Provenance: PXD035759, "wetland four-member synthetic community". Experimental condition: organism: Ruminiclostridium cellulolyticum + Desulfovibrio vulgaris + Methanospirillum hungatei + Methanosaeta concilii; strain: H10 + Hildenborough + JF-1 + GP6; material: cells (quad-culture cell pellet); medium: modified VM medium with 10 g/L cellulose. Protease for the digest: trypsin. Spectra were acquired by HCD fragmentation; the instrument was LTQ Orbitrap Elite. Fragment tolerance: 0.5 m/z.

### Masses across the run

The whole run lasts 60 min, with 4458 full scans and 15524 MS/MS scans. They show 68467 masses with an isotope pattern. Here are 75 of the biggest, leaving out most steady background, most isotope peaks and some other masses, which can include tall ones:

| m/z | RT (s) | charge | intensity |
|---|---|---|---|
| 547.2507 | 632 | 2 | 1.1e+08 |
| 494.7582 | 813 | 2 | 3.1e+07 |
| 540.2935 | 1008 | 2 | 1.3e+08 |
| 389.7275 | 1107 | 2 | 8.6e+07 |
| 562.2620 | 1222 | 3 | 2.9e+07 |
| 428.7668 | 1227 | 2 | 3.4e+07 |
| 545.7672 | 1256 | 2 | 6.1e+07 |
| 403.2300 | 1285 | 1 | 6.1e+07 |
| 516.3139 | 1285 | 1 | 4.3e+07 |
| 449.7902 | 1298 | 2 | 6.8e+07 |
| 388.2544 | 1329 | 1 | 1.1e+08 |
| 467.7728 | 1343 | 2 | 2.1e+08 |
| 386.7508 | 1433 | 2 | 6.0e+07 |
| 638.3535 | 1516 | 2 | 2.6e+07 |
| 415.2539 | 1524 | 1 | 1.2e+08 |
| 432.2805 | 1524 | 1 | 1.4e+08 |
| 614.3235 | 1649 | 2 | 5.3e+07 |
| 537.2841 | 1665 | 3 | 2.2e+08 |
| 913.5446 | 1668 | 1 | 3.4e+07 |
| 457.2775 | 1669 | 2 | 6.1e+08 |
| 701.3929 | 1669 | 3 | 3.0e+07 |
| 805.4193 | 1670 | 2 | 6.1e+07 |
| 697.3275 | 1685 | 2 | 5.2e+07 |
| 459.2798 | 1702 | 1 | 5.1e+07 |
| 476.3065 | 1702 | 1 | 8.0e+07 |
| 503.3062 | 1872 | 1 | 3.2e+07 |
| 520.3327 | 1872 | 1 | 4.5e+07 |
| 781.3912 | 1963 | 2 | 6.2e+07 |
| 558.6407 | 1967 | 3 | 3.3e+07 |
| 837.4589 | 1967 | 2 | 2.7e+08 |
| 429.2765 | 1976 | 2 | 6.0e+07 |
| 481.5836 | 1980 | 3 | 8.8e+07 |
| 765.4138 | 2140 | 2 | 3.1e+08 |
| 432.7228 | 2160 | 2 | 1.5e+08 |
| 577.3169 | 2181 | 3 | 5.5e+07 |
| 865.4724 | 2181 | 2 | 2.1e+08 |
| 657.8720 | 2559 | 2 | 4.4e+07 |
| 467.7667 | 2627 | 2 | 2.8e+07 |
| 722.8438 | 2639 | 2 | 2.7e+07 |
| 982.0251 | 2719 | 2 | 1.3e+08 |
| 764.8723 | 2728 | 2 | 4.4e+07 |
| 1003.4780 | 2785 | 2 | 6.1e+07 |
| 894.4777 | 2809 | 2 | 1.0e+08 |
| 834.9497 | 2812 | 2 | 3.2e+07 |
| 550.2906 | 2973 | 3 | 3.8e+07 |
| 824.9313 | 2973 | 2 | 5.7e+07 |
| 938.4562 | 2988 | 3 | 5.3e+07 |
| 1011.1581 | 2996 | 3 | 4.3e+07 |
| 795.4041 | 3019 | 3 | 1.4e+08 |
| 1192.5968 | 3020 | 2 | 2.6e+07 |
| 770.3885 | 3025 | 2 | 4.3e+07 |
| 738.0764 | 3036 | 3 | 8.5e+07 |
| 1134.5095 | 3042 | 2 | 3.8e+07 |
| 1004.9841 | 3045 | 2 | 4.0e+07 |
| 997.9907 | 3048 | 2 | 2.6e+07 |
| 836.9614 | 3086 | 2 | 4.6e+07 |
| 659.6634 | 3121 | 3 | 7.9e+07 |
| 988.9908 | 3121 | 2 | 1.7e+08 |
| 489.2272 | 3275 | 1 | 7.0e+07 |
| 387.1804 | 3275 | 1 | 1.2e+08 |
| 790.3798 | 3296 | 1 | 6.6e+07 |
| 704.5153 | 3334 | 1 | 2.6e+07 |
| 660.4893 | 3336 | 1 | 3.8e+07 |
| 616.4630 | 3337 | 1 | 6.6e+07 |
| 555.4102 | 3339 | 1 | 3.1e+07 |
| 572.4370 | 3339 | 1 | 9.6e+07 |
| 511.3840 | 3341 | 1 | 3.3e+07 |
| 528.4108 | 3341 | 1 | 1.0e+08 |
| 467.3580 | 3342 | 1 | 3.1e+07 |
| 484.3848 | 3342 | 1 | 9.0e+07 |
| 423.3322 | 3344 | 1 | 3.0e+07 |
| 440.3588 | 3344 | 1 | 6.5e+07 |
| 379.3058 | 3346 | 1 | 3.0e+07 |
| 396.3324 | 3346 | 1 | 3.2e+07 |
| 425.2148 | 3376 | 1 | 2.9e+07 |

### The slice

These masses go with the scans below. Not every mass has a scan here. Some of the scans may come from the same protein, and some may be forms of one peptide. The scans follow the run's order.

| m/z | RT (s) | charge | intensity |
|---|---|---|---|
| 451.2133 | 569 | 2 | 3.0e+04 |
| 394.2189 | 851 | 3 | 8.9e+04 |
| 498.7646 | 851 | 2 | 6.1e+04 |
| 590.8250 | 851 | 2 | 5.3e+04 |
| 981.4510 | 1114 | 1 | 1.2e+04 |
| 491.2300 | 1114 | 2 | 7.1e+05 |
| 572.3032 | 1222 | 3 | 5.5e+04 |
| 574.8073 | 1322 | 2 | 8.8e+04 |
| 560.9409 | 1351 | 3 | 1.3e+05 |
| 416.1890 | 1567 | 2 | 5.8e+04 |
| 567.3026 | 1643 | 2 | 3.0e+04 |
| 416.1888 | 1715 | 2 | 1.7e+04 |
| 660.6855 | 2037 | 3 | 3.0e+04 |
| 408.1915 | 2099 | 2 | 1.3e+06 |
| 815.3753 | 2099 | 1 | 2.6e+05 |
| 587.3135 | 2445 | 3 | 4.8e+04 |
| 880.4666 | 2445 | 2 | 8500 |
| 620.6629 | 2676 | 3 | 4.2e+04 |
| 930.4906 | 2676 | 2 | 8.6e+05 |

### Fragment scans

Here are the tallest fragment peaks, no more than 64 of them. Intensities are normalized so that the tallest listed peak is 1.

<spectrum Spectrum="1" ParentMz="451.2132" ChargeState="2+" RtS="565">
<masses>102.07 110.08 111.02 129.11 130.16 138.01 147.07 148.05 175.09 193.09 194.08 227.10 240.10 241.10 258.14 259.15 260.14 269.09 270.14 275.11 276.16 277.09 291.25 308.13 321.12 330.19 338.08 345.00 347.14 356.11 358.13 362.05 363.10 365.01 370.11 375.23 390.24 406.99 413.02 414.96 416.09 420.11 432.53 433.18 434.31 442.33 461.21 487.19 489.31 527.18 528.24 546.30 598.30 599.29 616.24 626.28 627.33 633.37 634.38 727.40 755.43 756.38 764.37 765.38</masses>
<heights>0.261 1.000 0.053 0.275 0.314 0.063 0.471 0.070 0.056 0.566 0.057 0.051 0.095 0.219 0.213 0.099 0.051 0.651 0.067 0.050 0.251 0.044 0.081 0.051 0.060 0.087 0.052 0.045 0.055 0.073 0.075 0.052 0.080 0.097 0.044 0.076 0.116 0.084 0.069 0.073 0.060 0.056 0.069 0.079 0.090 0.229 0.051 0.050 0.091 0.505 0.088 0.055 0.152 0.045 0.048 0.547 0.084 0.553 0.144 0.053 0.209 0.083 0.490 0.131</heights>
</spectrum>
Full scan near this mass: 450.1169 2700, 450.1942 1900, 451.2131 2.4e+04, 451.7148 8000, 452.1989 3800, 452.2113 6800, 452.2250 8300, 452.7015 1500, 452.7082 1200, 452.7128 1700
Match: HMSGNVEK
P(correct): 0.99
Protein: coenzyme-B sulfoethylthiotransferase (mcrG, F4BXY2, Methanothrix soehngenii)
Interpreted peaks: y1-H2O = 129.11 | y1 = 147.07 | a2 = 241.10 | y2-H2O = 258.14 | b2 = 269.09 | y2 = 276.16 | b3-H2O = 338.08 | b3 = 356.11 | y3-NH3 = 358.13 | y3 = 375.23 | precursor-H2O++ = 442.33 | y4 = 489.31 | b5 = 527.18 | y5 = 546.30 | a6 = 598.30 | y6-NH3 = 616.24 | b6 = 626.28 | b6 isotope = 627.33 | y6 = 633.37 | y6 isotope = 634.38 | b7 = 755.43 | b7 isotope = 756.38 | y7 = 764.37 | y7 isotope = 765.38

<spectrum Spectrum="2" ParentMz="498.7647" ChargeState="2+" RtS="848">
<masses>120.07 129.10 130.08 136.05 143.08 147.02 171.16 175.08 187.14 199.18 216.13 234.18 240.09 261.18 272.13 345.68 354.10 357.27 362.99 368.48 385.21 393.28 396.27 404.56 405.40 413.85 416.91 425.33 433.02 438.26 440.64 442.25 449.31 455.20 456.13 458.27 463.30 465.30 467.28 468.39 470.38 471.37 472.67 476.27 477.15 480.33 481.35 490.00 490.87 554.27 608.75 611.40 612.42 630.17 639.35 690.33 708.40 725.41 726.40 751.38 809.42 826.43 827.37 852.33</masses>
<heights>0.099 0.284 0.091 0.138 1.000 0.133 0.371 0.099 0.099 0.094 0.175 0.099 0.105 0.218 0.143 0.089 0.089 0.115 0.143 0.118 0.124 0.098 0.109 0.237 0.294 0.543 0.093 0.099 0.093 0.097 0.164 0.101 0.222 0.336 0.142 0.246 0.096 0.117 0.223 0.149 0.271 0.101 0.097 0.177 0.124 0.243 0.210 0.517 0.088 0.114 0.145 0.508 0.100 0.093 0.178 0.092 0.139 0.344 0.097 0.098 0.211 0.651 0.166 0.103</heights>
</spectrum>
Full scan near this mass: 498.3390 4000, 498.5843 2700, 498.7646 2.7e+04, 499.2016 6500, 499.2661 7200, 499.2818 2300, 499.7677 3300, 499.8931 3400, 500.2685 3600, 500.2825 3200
Match: GITNGVGHNK
P(correct): 0.99
Protein: cellulase (Ccel_0428, B8I5Z4)
Interpreted peaks: y1-H2O = 129.10 | a2 = 143.08 | y1 = 147.02 | b2 = 171.16 | y2 = 261.18 | b3 = 272.13 | y8++ = 413.85 | y4-NH3 = 438.26 | y4 = 455.20 | y4 isotope = 456.13 | y9++ = 470.38 | precursor-H2O++ = 490.00 | y5 = 554.27 | y6 = 611.40 | y6 isotope = 612.42 | y7-NH3 or a8 = 708.40 | y7 = 725.41 | y7 isotope = 726.40 | y8-NH3 = 809.42 | y8 = 826.43 | y8 isotope = 827.37

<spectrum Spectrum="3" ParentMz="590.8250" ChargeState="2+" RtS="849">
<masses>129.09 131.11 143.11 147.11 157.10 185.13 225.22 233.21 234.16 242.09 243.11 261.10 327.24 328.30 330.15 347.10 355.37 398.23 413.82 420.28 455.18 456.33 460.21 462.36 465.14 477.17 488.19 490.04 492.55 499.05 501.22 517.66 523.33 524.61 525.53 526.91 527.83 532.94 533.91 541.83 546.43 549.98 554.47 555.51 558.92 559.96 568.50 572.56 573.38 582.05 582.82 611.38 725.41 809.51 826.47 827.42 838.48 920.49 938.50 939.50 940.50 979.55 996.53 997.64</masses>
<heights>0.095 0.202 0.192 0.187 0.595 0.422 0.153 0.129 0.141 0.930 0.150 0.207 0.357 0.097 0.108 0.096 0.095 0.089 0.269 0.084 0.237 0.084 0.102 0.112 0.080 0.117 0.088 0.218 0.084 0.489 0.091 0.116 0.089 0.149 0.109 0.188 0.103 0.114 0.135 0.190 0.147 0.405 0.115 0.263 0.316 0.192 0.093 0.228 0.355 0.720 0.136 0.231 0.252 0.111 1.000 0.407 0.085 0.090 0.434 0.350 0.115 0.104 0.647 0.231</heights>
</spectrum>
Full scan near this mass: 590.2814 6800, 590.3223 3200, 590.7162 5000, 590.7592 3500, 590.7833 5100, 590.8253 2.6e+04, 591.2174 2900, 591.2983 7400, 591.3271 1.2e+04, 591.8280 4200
Relative to scan 2, the neutral mass is about 184.12 Da heavier. The two peak together, so the shorter may have broken off the longer in the ion source. Shared peaks include that scan's y1, y2, y4, y6, y7, y8 and y8++. Moved by the same mass: that scan's b2 to 355.37 (b4 here), b3 to 456.33 (b5 here).
Match: ALGITNGVGHNK
P(correct): 0.99
Protein: cellulase (Ccel_0428, B8I5Z4)
Interpreted peaks: y1-H2O = 129.09 | y1 = 147.11 | a2 = 157.10 | b2 = 185.13 | b3 = 242.09 | y2 = 261.10 | a4 = 327.24 | b4 = 355.37 | y3 = 398.23 | y8++ = 413.82 | y4 = 455.18 | b5 = 456.33 | y10++ = 499.05 | y11++ = 555.51 | precursor-H2O++ = 582.05 | y6 = 611.38 | y7 = 725.41 | y8 = 826.47 | y8 isotope = 827.42 | b10 = 920.49 | y9 = 939.50 | y9 isotope = 940.50 | y10-NH3 = 979.55 | y10 = 996.53 | y10 isotope = 997.64

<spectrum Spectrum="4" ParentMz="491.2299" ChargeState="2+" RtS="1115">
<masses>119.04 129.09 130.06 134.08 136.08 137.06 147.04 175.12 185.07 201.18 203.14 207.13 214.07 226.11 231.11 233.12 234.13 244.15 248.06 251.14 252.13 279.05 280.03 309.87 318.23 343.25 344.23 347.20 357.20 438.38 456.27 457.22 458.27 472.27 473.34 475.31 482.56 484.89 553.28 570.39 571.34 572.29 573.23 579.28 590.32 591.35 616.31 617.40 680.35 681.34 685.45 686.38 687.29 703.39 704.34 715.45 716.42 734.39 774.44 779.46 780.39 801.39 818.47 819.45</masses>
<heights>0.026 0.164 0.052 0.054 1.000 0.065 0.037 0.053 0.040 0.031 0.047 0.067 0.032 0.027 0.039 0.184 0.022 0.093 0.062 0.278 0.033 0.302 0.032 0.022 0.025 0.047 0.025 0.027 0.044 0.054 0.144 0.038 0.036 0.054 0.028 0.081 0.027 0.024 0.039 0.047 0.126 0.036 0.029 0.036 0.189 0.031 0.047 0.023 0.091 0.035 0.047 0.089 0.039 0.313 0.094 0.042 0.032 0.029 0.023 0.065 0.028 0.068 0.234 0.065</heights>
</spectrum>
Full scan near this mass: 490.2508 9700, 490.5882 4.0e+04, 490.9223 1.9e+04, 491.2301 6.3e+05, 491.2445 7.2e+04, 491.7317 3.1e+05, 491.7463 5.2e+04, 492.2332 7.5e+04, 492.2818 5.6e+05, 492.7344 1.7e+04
Match: YDLDKVND
P(correct): 0.99
Protein: cellulase (Ccel_0428, B8I5Z4)
Interpreted peaks: y1 = 134.08 | y2-NH3 = 231.11 | y2 = 248.06 | a2 = 251.14 | b2 = 279.05 | y3 = 347.20 | y4 = 475.31 | y5 = 590.32 | y5 isotope = 591.35 | y6-H2O = 685.45 | y6-NH3 = 686.38 | y6-NH3 isotope = 687.29 | y6 = 703.39 | y6 isotope = 704.34 | b6 = 734.39 | y7-NH3 = 801.39 | y7 = 818.47 | y7 isotope = 819.45

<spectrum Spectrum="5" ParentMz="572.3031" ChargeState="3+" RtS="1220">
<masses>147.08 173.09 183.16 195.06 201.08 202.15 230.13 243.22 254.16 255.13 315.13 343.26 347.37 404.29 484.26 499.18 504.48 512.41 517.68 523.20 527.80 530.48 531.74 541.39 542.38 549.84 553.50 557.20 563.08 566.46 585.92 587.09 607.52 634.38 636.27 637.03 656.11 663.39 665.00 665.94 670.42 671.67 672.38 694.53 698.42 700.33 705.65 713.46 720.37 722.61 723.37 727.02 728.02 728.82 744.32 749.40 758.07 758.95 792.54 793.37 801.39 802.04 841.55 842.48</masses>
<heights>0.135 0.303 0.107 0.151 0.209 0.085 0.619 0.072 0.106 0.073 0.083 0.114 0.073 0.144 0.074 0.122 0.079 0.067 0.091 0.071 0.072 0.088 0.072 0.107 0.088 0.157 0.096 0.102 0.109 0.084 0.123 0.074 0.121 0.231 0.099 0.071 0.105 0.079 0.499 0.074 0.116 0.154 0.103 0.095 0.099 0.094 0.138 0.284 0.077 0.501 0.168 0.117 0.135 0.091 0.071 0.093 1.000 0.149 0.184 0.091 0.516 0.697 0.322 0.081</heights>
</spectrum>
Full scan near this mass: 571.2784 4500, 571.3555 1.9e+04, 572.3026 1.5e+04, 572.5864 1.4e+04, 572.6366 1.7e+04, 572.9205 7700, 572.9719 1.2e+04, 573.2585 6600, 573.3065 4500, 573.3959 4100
Match: LSADGTSNKPNILGAEK
P(correct): 0.99
Protein: cellulase (Ccel_0428, B8I5Z4)
Interpreted peaks: y1 = 147.08 | a2 = 173.09 | b2-H2O = 183.16 | b2 = 201.08 | b3-H2O = 254.16 | y3 = 347.37 | y4 = 404.29 | precursor-H2O+++ = 566.46 | y11++ = 585.92 | y12++ = 636.27 | y13++ = 665.00 | b15++ = 720.37 | y14++ = 722.61 | y7 = 744.32 | y15++ = 758.07 | y16++ = 801.39 | y8 = 841.55 | y8 isotope = 842.48

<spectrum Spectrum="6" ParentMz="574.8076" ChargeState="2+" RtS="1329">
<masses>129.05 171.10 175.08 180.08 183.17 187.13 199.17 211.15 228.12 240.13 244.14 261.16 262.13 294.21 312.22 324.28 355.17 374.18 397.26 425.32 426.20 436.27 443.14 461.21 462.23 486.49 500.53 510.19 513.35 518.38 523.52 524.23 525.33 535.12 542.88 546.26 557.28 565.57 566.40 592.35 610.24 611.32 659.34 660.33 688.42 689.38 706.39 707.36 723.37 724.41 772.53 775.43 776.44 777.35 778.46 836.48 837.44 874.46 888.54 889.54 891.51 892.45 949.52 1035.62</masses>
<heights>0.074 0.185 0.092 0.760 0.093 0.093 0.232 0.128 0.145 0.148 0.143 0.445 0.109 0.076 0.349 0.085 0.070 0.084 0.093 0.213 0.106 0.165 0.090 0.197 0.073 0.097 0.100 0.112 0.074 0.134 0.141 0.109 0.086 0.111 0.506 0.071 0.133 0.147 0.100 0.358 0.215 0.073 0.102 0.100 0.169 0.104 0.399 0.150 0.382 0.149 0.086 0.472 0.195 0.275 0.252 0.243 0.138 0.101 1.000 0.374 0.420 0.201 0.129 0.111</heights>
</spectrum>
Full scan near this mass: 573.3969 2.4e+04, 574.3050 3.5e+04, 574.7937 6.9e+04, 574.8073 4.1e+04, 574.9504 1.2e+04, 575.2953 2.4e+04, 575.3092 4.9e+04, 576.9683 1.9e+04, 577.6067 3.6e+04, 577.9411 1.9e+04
Match: IM[Oxidation]LSNINATR
P(correct): 0.99
Protein: cellulase (Ccel_0428, B8I5Z4)
Interpreted peaks: y1 = 175.08 | b2 = 261.16 | b3 = 374.18 | y4 or b4 = 461.21 | y9++ = 518.38 | b5-H2O = 557.28 | y6 or b6 = 688.42 | y7 = 775.43 | y7 isotope = 776.44 | y8 = 888.54 | y8 isotope = 889.54 | y9 = 1035.62

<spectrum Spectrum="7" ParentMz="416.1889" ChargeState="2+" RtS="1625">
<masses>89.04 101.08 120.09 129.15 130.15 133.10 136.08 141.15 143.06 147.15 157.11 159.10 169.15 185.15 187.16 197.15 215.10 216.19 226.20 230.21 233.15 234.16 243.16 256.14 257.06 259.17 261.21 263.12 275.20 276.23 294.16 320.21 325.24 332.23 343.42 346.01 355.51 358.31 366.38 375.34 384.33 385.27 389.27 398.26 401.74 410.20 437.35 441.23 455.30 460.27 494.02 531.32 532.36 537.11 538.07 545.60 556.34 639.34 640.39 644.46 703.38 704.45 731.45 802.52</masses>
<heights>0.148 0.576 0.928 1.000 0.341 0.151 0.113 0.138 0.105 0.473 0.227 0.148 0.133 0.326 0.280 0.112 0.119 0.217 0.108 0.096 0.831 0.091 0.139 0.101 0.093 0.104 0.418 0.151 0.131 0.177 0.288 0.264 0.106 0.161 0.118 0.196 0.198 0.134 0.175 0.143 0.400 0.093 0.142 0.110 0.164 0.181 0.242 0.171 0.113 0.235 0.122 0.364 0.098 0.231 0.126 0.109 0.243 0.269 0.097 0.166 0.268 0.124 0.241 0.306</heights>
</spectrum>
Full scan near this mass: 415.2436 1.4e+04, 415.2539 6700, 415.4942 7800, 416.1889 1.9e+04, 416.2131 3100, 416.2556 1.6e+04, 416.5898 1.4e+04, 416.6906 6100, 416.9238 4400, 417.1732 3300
Match: GAM[Oxidation]DFFK
P(correct): 0.99
Protein: cellulase (Ccel_0428, B8I5Z4)
Interpreted peaks: a2 = 101.08 | immonium F = 120.09 | b2 = 129.15 | y1 = 147.15 | b3 or y2-H2O = 276.23 | y2 = 294.16 | y3 = 441.23 | y4 = 556.34 | y5 = 703.38 | y5 isotope = 704.45

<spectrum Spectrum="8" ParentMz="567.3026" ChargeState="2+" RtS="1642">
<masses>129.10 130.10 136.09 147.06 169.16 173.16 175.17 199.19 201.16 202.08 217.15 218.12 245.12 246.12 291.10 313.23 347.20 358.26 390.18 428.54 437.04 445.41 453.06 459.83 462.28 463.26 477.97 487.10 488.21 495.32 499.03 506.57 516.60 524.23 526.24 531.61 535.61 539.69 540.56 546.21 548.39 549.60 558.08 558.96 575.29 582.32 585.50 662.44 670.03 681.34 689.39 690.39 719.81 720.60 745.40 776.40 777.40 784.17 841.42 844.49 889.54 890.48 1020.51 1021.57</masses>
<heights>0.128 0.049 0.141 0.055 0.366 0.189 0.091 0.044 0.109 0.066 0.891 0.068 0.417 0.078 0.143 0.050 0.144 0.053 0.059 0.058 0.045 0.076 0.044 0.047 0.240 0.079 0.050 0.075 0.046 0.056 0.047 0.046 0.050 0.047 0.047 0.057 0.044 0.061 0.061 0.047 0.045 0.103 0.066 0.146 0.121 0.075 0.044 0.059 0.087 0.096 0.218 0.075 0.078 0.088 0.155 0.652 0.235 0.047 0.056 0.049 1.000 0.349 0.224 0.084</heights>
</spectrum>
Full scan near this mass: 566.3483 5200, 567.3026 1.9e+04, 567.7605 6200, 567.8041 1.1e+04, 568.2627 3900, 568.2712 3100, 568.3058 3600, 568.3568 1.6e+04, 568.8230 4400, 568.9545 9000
Match: IMLSNIN[Deamidated]ATR
P(correct): 0.98
Protein: cellulase (Ccel_0428, B8I5Z4)
Interpreted peaks: y1 = 175.17 | a2 = 217.15 | b2 = 245.12 | y3 = 347.20 | b3 = 358.26 | y4 = 462.28 | y4 isotope = 463.26 | y5 = 575.29 | y6 = 689.39 | y6 isotope = 690.39 | y7 = 776.40 | y7 isotope = 777.40 | b8-NH3 = 841.42 | y8 = 889.54 | y8 isotope = 890.48 | y9 = 1020.51 | y9 isotope = 1021.57

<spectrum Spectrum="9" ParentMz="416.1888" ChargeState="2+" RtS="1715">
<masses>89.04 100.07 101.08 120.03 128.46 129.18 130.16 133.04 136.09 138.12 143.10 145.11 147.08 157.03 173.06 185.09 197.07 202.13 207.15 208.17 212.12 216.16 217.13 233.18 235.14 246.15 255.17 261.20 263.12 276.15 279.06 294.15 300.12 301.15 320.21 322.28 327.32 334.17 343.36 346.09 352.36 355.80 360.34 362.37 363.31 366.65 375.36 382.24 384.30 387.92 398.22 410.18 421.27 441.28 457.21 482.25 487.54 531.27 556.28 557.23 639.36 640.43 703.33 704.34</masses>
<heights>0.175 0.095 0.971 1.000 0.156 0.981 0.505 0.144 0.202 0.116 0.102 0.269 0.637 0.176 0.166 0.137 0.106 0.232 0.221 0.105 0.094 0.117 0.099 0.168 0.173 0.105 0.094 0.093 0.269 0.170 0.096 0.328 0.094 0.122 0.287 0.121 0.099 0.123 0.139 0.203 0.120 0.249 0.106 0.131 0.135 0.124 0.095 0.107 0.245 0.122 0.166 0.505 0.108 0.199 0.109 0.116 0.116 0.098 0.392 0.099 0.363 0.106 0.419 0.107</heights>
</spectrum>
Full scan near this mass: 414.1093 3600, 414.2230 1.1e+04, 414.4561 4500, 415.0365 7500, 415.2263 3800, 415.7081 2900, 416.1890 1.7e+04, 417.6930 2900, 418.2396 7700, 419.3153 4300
The same precursor as scan 7, but 2 min later. Shared peaks include scan 7's b2, y1, y2, y3, y4 and y5.
Match: GAM[Oxidation]DFFK
P(correct): 0.99
Protein: cellulase (Ccel_0428, B8I5Z4)
Interpreted peaks: a2 = 101.08 | immonium F = 120.03 | b2 = 129.18 | y1 = 147.08 | b3 = 276.15 | y2 = 294.15 | y5++ = 352.36 | y3 = 441.28 | y4 = 556.28 | y4 isotope = 557.23 | y5 = 703.33 | y5 isotope = 704.34

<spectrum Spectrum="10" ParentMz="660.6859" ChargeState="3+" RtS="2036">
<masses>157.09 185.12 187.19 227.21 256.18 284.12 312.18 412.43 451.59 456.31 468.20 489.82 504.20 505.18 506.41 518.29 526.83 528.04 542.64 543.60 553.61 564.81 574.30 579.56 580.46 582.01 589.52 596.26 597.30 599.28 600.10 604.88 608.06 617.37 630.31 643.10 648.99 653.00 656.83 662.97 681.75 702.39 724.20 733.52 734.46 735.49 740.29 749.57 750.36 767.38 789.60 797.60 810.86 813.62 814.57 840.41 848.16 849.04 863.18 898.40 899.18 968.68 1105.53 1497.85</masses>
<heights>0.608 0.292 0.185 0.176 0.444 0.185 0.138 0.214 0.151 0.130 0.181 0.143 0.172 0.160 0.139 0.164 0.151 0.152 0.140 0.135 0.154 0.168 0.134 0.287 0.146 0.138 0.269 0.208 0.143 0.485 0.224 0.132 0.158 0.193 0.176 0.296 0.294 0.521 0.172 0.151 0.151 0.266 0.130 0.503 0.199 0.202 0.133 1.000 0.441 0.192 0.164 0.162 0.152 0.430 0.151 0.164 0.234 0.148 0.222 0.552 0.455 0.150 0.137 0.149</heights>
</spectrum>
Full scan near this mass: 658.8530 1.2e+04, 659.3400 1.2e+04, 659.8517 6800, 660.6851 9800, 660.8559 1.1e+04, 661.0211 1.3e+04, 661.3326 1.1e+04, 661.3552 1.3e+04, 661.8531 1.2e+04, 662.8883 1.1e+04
Match: AIAVKPADFVKQEDGTYK
P(correct): 0.99
Protein: cellulase (Ccel_0428, B8I5Z4)
Interpreted peaks: a2 = 157.09 | b2 = 185.12 | b3 = 256.18 | y4 = 468.20 | y10++ = 608.06 | y13++ = 749.57 | y14++ = 813.62 | y7 = 840.41 | y15++ = 863.18 | y16++ = 898.40 | y8 = 968.68 | y13 = 1497.85

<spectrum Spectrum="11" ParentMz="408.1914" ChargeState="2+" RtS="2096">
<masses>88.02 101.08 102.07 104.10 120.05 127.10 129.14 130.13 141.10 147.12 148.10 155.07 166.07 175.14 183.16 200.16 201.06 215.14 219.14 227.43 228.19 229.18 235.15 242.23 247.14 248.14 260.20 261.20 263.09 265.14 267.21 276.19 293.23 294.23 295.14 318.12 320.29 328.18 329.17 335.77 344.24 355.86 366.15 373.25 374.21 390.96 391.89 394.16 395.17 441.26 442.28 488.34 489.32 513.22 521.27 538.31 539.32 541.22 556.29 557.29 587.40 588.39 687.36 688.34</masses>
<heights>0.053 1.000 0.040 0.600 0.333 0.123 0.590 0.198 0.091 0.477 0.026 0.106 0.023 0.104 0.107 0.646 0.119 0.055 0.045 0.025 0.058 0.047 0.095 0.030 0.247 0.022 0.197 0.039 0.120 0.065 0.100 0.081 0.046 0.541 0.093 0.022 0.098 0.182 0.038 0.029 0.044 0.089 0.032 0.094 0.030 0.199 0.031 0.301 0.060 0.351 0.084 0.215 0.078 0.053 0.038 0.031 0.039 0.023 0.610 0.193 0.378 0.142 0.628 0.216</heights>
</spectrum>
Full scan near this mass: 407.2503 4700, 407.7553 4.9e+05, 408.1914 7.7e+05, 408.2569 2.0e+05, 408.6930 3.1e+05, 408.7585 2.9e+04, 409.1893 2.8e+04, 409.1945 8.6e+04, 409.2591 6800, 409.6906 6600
Relative to scan 9, this peptide measures about 15.99 Da lighter. Shared peaks include scan 9's b2, y1, y2, y3 and y4. Shifted by that mass, divided by the ion's charge: that scan's b3 to 260.20, y5 to 687.36, y5++ to 344.24.
Match: GAMDFFK
P(correct): 0.99
Protein: cellulase (Ccel_0428, B8I5Z4)
Interpreted peaks: a2 = 101.08 | immonium M = 104.10 | immonium F = 120.05 | b2 = 129.14 | y1 = 147.12 | b3-H2O = 242.23 | b3 = 260.20 | y2-H2O = 276.19 | y2 = 294.23 | y5++ = 344.24 | y3 = 441.26 | y3 isotope = 442.28 | y4-H2O = 538.31 | y4-NH3 = 539.32 | y4 = 556.29 | y4 isotope = 557.29 | y5 = 687.36 | y5 isotope = 688.34

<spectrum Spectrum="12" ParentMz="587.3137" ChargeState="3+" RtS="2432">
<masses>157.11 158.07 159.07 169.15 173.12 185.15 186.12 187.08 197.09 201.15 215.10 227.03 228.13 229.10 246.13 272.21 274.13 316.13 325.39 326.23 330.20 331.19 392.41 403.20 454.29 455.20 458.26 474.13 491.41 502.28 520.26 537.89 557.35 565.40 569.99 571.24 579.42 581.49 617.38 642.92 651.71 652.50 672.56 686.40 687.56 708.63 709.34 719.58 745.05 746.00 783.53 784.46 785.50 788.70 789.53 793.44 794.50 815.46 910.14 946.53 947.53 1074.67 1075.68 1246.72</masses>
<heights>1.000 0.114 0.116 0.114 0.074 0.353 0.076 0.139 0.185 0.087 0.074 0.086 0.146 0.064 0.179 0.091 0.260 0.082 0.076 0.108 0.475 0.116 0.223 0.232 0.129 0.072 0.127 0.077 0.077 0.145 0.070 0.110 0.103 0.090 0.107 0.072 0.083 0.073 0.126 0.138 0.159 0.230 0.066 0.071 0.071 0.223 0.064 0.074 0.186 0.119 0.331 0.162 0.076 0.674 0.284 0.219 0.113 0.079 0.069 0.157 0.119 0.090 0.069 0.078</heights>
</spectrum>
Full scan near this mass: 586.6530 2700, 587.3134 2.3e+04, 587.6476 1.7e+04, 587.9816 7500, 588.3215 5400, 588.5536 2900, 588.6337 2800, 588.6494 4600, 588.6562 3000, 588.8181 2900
Match: AISWEVKYPEVKPVD
P(correct): 0.99
Protein: cellulase (Ccel_0428, B8I5Z4)
Interpreted peaks: a2 = 157.11 | immonium W = 159.07 | b2 = 185.15 | y2-H2O = 215.10 | b3 = 272.21 | y3 = 330.20 | y7++ = 392.41 | y4 or b4 = 458.26 | y9++ or b9++ = 537.89 | y5 = 557.35 | precursor-H2O+++ = 581.49 | b11-H2O++ or y11-H2O++ = 642.92 | y11++ or b11++ = 651.71 | y12++ = 745.05 | y7 = 783.53 | y7 isotope = 784.46 | y13++ = 788.70 | y8 = 946.53 | y8 isotope = 947.53 | y9 or b9 = 1074.67

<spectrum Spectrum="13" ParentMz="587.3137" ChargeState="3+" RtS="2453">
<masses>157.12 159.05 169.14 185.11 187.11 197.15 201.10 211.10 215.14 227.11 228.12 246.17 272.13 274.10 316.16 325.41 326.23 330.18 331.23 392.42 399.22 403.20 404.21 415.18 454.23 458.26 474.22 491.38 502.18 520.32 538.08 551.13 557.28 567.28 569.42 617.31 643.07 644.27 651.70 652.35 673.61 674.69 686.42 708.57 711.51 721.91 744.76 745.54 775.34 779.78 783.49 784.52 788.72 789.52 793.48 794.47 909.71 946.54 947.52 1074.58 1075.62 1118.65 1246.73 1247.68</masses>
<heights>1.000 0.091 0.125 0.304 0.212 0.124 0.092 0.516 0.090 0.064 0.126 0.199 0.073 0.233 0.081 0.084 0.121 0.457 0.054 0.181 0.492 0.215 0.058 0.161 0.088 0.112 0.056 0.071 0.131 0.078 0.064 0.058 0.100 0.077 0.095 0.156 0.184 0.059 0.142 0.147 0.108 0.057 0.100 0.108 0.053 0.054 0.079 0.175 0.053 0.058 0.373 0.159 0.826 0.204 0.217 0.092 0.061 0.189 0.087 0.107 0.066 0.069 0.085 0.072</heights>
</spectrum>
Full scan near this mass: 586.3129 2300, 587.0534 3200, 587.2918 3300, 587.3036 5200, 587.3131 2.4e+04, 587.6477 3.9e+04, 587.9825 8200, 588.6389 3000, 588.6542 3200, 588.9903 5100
Same precursor as scan 12 and at about the same time. The peaks in common include scan 12's b3, y3, y5, y7, y7++, y8, y12++ and y13++.
Match: AISWEVKYPEVKPVD
P(correct): 0.99
Protein: cellulase (Ccel_0428, B8I5Z4)
Interpreted peaks: a2 = 157.12 | immonium W = 159.05 | b2 = 185.11 | y2-H2O = 215.14 | b3 = 272.13 | y3 = 330.18 | y7++ = 392.42 | b7-H2O++ or b7-NH3++ = 399.22 | y4 or b4 = 458.26 | y8++ = 474.22 | y5 = 557.28 | b5-H2O = 569.42 | b11-H2O++ or y11-H2O++ = 643.07 | y11++ or b11++ = 651.70 | y6 or b6 = 686.42 | y12++ = 744.76 | y7 = 783.49 | y7 isotope = 784.52 | y13++ = 788.72 | y8 = 946.54 | y8 isotope = 947.52 | y9 or b9 = 1074.58

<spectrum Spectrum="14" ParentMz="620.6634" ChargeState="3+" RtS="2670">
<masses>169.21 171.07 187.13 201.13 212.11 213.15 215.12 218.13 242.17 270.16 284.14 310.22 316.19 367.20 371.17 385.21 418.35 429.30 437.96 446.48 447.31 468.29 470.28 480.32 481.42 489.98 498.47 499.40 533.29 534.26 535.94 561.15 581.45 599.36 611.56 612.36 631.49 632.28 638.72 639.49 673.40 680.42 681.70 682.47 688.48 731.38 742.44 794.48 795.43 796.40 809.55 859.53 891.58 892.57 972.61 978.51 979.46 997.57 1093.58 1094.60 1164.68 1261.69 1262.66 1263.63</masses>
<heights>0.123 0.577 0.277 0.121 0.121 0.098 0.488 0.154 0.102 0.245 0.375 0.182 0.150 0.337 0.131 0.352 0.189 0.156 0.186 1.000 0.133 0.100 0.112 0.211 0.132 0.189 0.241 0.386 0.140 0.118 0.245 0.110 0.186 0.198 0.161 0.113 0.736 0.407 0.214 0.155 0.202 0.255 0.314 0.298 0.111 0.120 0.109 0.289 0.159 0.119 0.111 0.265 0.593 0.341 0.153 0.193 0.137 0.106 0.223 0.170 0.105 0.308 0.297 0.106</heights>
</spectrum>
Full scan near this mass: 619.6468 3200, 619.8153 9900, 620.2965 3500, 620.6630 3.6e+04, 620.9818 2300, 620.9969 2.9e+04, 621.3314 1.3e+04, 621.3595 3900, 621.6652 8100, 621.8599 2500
Match: AVLTITPADSPNFDSIAK
P(correct): 0.99
Protein: cellulase (Ccel_0428, B8I5Z4)
Interpreted peaks: b2 = 171.07 | y2 = 218.13 | b3 = 284.14 | b4-H2O = 367.20 | b4 = 385.21 | y4 = 418.35 | y8++ = 446.48 | b5-H2O = 480.32 | y9++ = 489.98 | b5 = 498.47 | y5 = 533.29 | b6-H2O = 581.45 | b6 = 599.36 | y12++ = 631.49 | y6 = 680.42 | y13++ = 681.70 | y7 = 794.48 | y7 isotope = 795.43 | y8 = 891.58 | y8 isotope = 892.57 | y9 = 978.51 | y9 isotope = 979.46 | y10 = 1093.58 | y10 isotope = 1094.60 | y11 = 1164.68 | y12 = 1261.69 | y12 isotope = 1262.66

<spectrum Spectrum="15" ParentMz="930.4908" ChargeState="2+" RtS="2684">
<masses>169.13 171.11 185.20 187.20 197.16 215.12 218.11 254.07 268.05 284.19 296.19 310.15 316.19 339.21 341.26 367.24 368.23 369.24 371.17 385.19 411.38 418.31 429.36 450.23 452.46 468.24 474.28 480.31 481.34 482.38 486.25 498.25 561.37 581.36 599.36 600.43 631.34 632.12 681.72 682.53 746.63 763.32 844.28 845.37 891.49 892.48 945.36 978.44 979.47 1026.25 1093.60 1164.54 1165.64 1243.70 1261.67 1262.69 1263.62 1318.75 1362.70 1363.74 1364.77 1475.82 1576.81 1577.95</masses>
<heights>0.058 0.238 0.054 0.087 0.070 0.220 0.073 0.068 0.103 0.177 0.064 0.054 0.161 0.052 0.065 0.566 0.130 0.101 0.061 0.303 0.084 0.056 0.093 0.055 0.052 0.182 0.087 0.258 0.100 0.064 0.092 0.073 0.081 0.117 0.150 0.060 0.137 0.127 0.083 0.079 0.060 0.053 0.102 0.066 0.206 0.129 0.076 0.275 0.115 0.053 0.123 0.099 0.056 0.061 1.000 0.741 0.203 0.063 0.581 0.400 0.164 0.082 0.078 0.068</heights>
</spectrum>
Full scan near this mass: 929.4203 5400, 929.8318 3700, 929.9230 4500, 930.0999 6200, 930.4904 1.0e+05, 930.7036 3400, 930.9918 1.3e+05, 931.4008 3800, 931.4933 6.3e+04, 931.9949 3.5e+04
Same neutral mass as scan 14, in a different charge state and at about the same time. The peaks in common include that scan's y4, y8, y9, y10, y11, y12, y12++ and y13++.
Match: AVLTITPADSPNFDSIAK
P(correct): 0.99
Protein: cellulase (Ccel_0428, B8I5Z4)
Interpreted peaks: b2 = 171.11 | y2 = 218.11 | b3 = 284.19 | b4-H2O = 367.24 | b4-H2O isotope = 368.23 | b4 = 385.19 | y4 = 418.31 | b5-H2O = 480.31 | b5-H2O isotope = 481.34 | b5 = 498.25 | b6-H2O = 581.36 | b6 = 599.36 | b6 isotope = 600.43 | y12++ = 631.34 | y13++ = 681.72 | y8 = 891.49 | y8 isotope = 892.48 | y9 = 978.44 | y9 isotope = 979.47 | y10 = 1093.60 | y11 = 1164.54 | y11 isotope = 1165.64 | y12-H2O = 1243.70 | y12 = 1261.67 | y12 isotope = 1262.69 | y13 = 1362.70 | y13 isotope = 1363.74 | y14 = 1475.82 | y15 = 1576.81 | y15 isotope = 1577.95

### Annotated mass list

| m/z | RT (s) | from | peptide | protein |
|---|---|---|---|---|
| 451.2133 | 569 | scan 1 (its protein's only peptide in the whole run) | HMSGNVEK | mcrG (rests on one peptide) |
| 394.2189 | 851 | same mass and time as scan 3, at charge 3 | ALGITNGVGHNK | cellulase (B8I5Z4) |
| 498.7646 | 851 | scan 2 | GITNGVGHNK | cellulase (B8I5Z4) |
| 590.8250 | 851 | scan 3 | ALGITNGVGHNK | cellulase (B8I5Z4) |
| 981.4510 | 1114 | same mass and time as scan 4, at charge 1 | YDLDKVND | cellulase (B8I5Z4) |
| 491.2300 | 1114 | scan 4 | YDLDKVND | cellulase (B8I5Z4) |
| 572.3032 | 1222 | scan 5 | LSADGTSNKPNILGAEK | cellulase (B8I5Z4) |
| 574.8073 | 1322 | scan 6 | IM[Oxidation]LSNINATR | cellulase (B8I5Z4) |
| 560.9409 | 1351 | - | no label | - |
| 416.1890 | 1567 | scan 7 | GAM[Oxidation]DFFK | cellulase (B8I5Z4) |
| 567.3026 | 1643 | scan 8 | IMLSNIN[Deamidated]ATR | cellulase (B8I5Z4) |
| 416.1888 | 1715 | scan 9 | GAM[Oxidation]DFFK | cellulase (B8I5Z4) |
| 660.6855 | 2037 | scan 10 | AIAVKPADFVKQEDGTYK | cellulase (B8I5Z4) |
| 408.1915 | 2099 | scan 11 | GAMDFFK | cellulase (B8I5Z4) |
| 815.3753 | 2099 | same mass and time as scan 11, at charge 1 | GAMDFFK | cellulase (B8I5Z4) |
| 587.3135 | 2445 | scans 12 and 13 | AISWEVKYPEVKPVD | cellulase (B8I5Z4) |
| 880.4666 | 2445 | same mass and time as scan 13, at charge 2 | AISWEVKYPEVKPVD | cellulase (B8I5Z4) |
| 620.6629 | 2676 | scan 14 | AVLTITPADSPNFDSIAK | cellulase (B8I5Z4) |
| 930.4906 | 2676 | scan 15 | AVLTITPADSPNFDSIAK | cellulase (B8I5Z4) |

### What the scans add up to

- Scans 2, 3, 4, 5, 6, 7, 8, 9, 10, 11, 12, 13, 14 and 15: 9 peptides of cellulase (Ccel_0428, B8I5Z4). These scans cover residues 159-165, 445-461, 493-528, 611-625, 633-642, 709-716 and 827-838 of its 930 residues.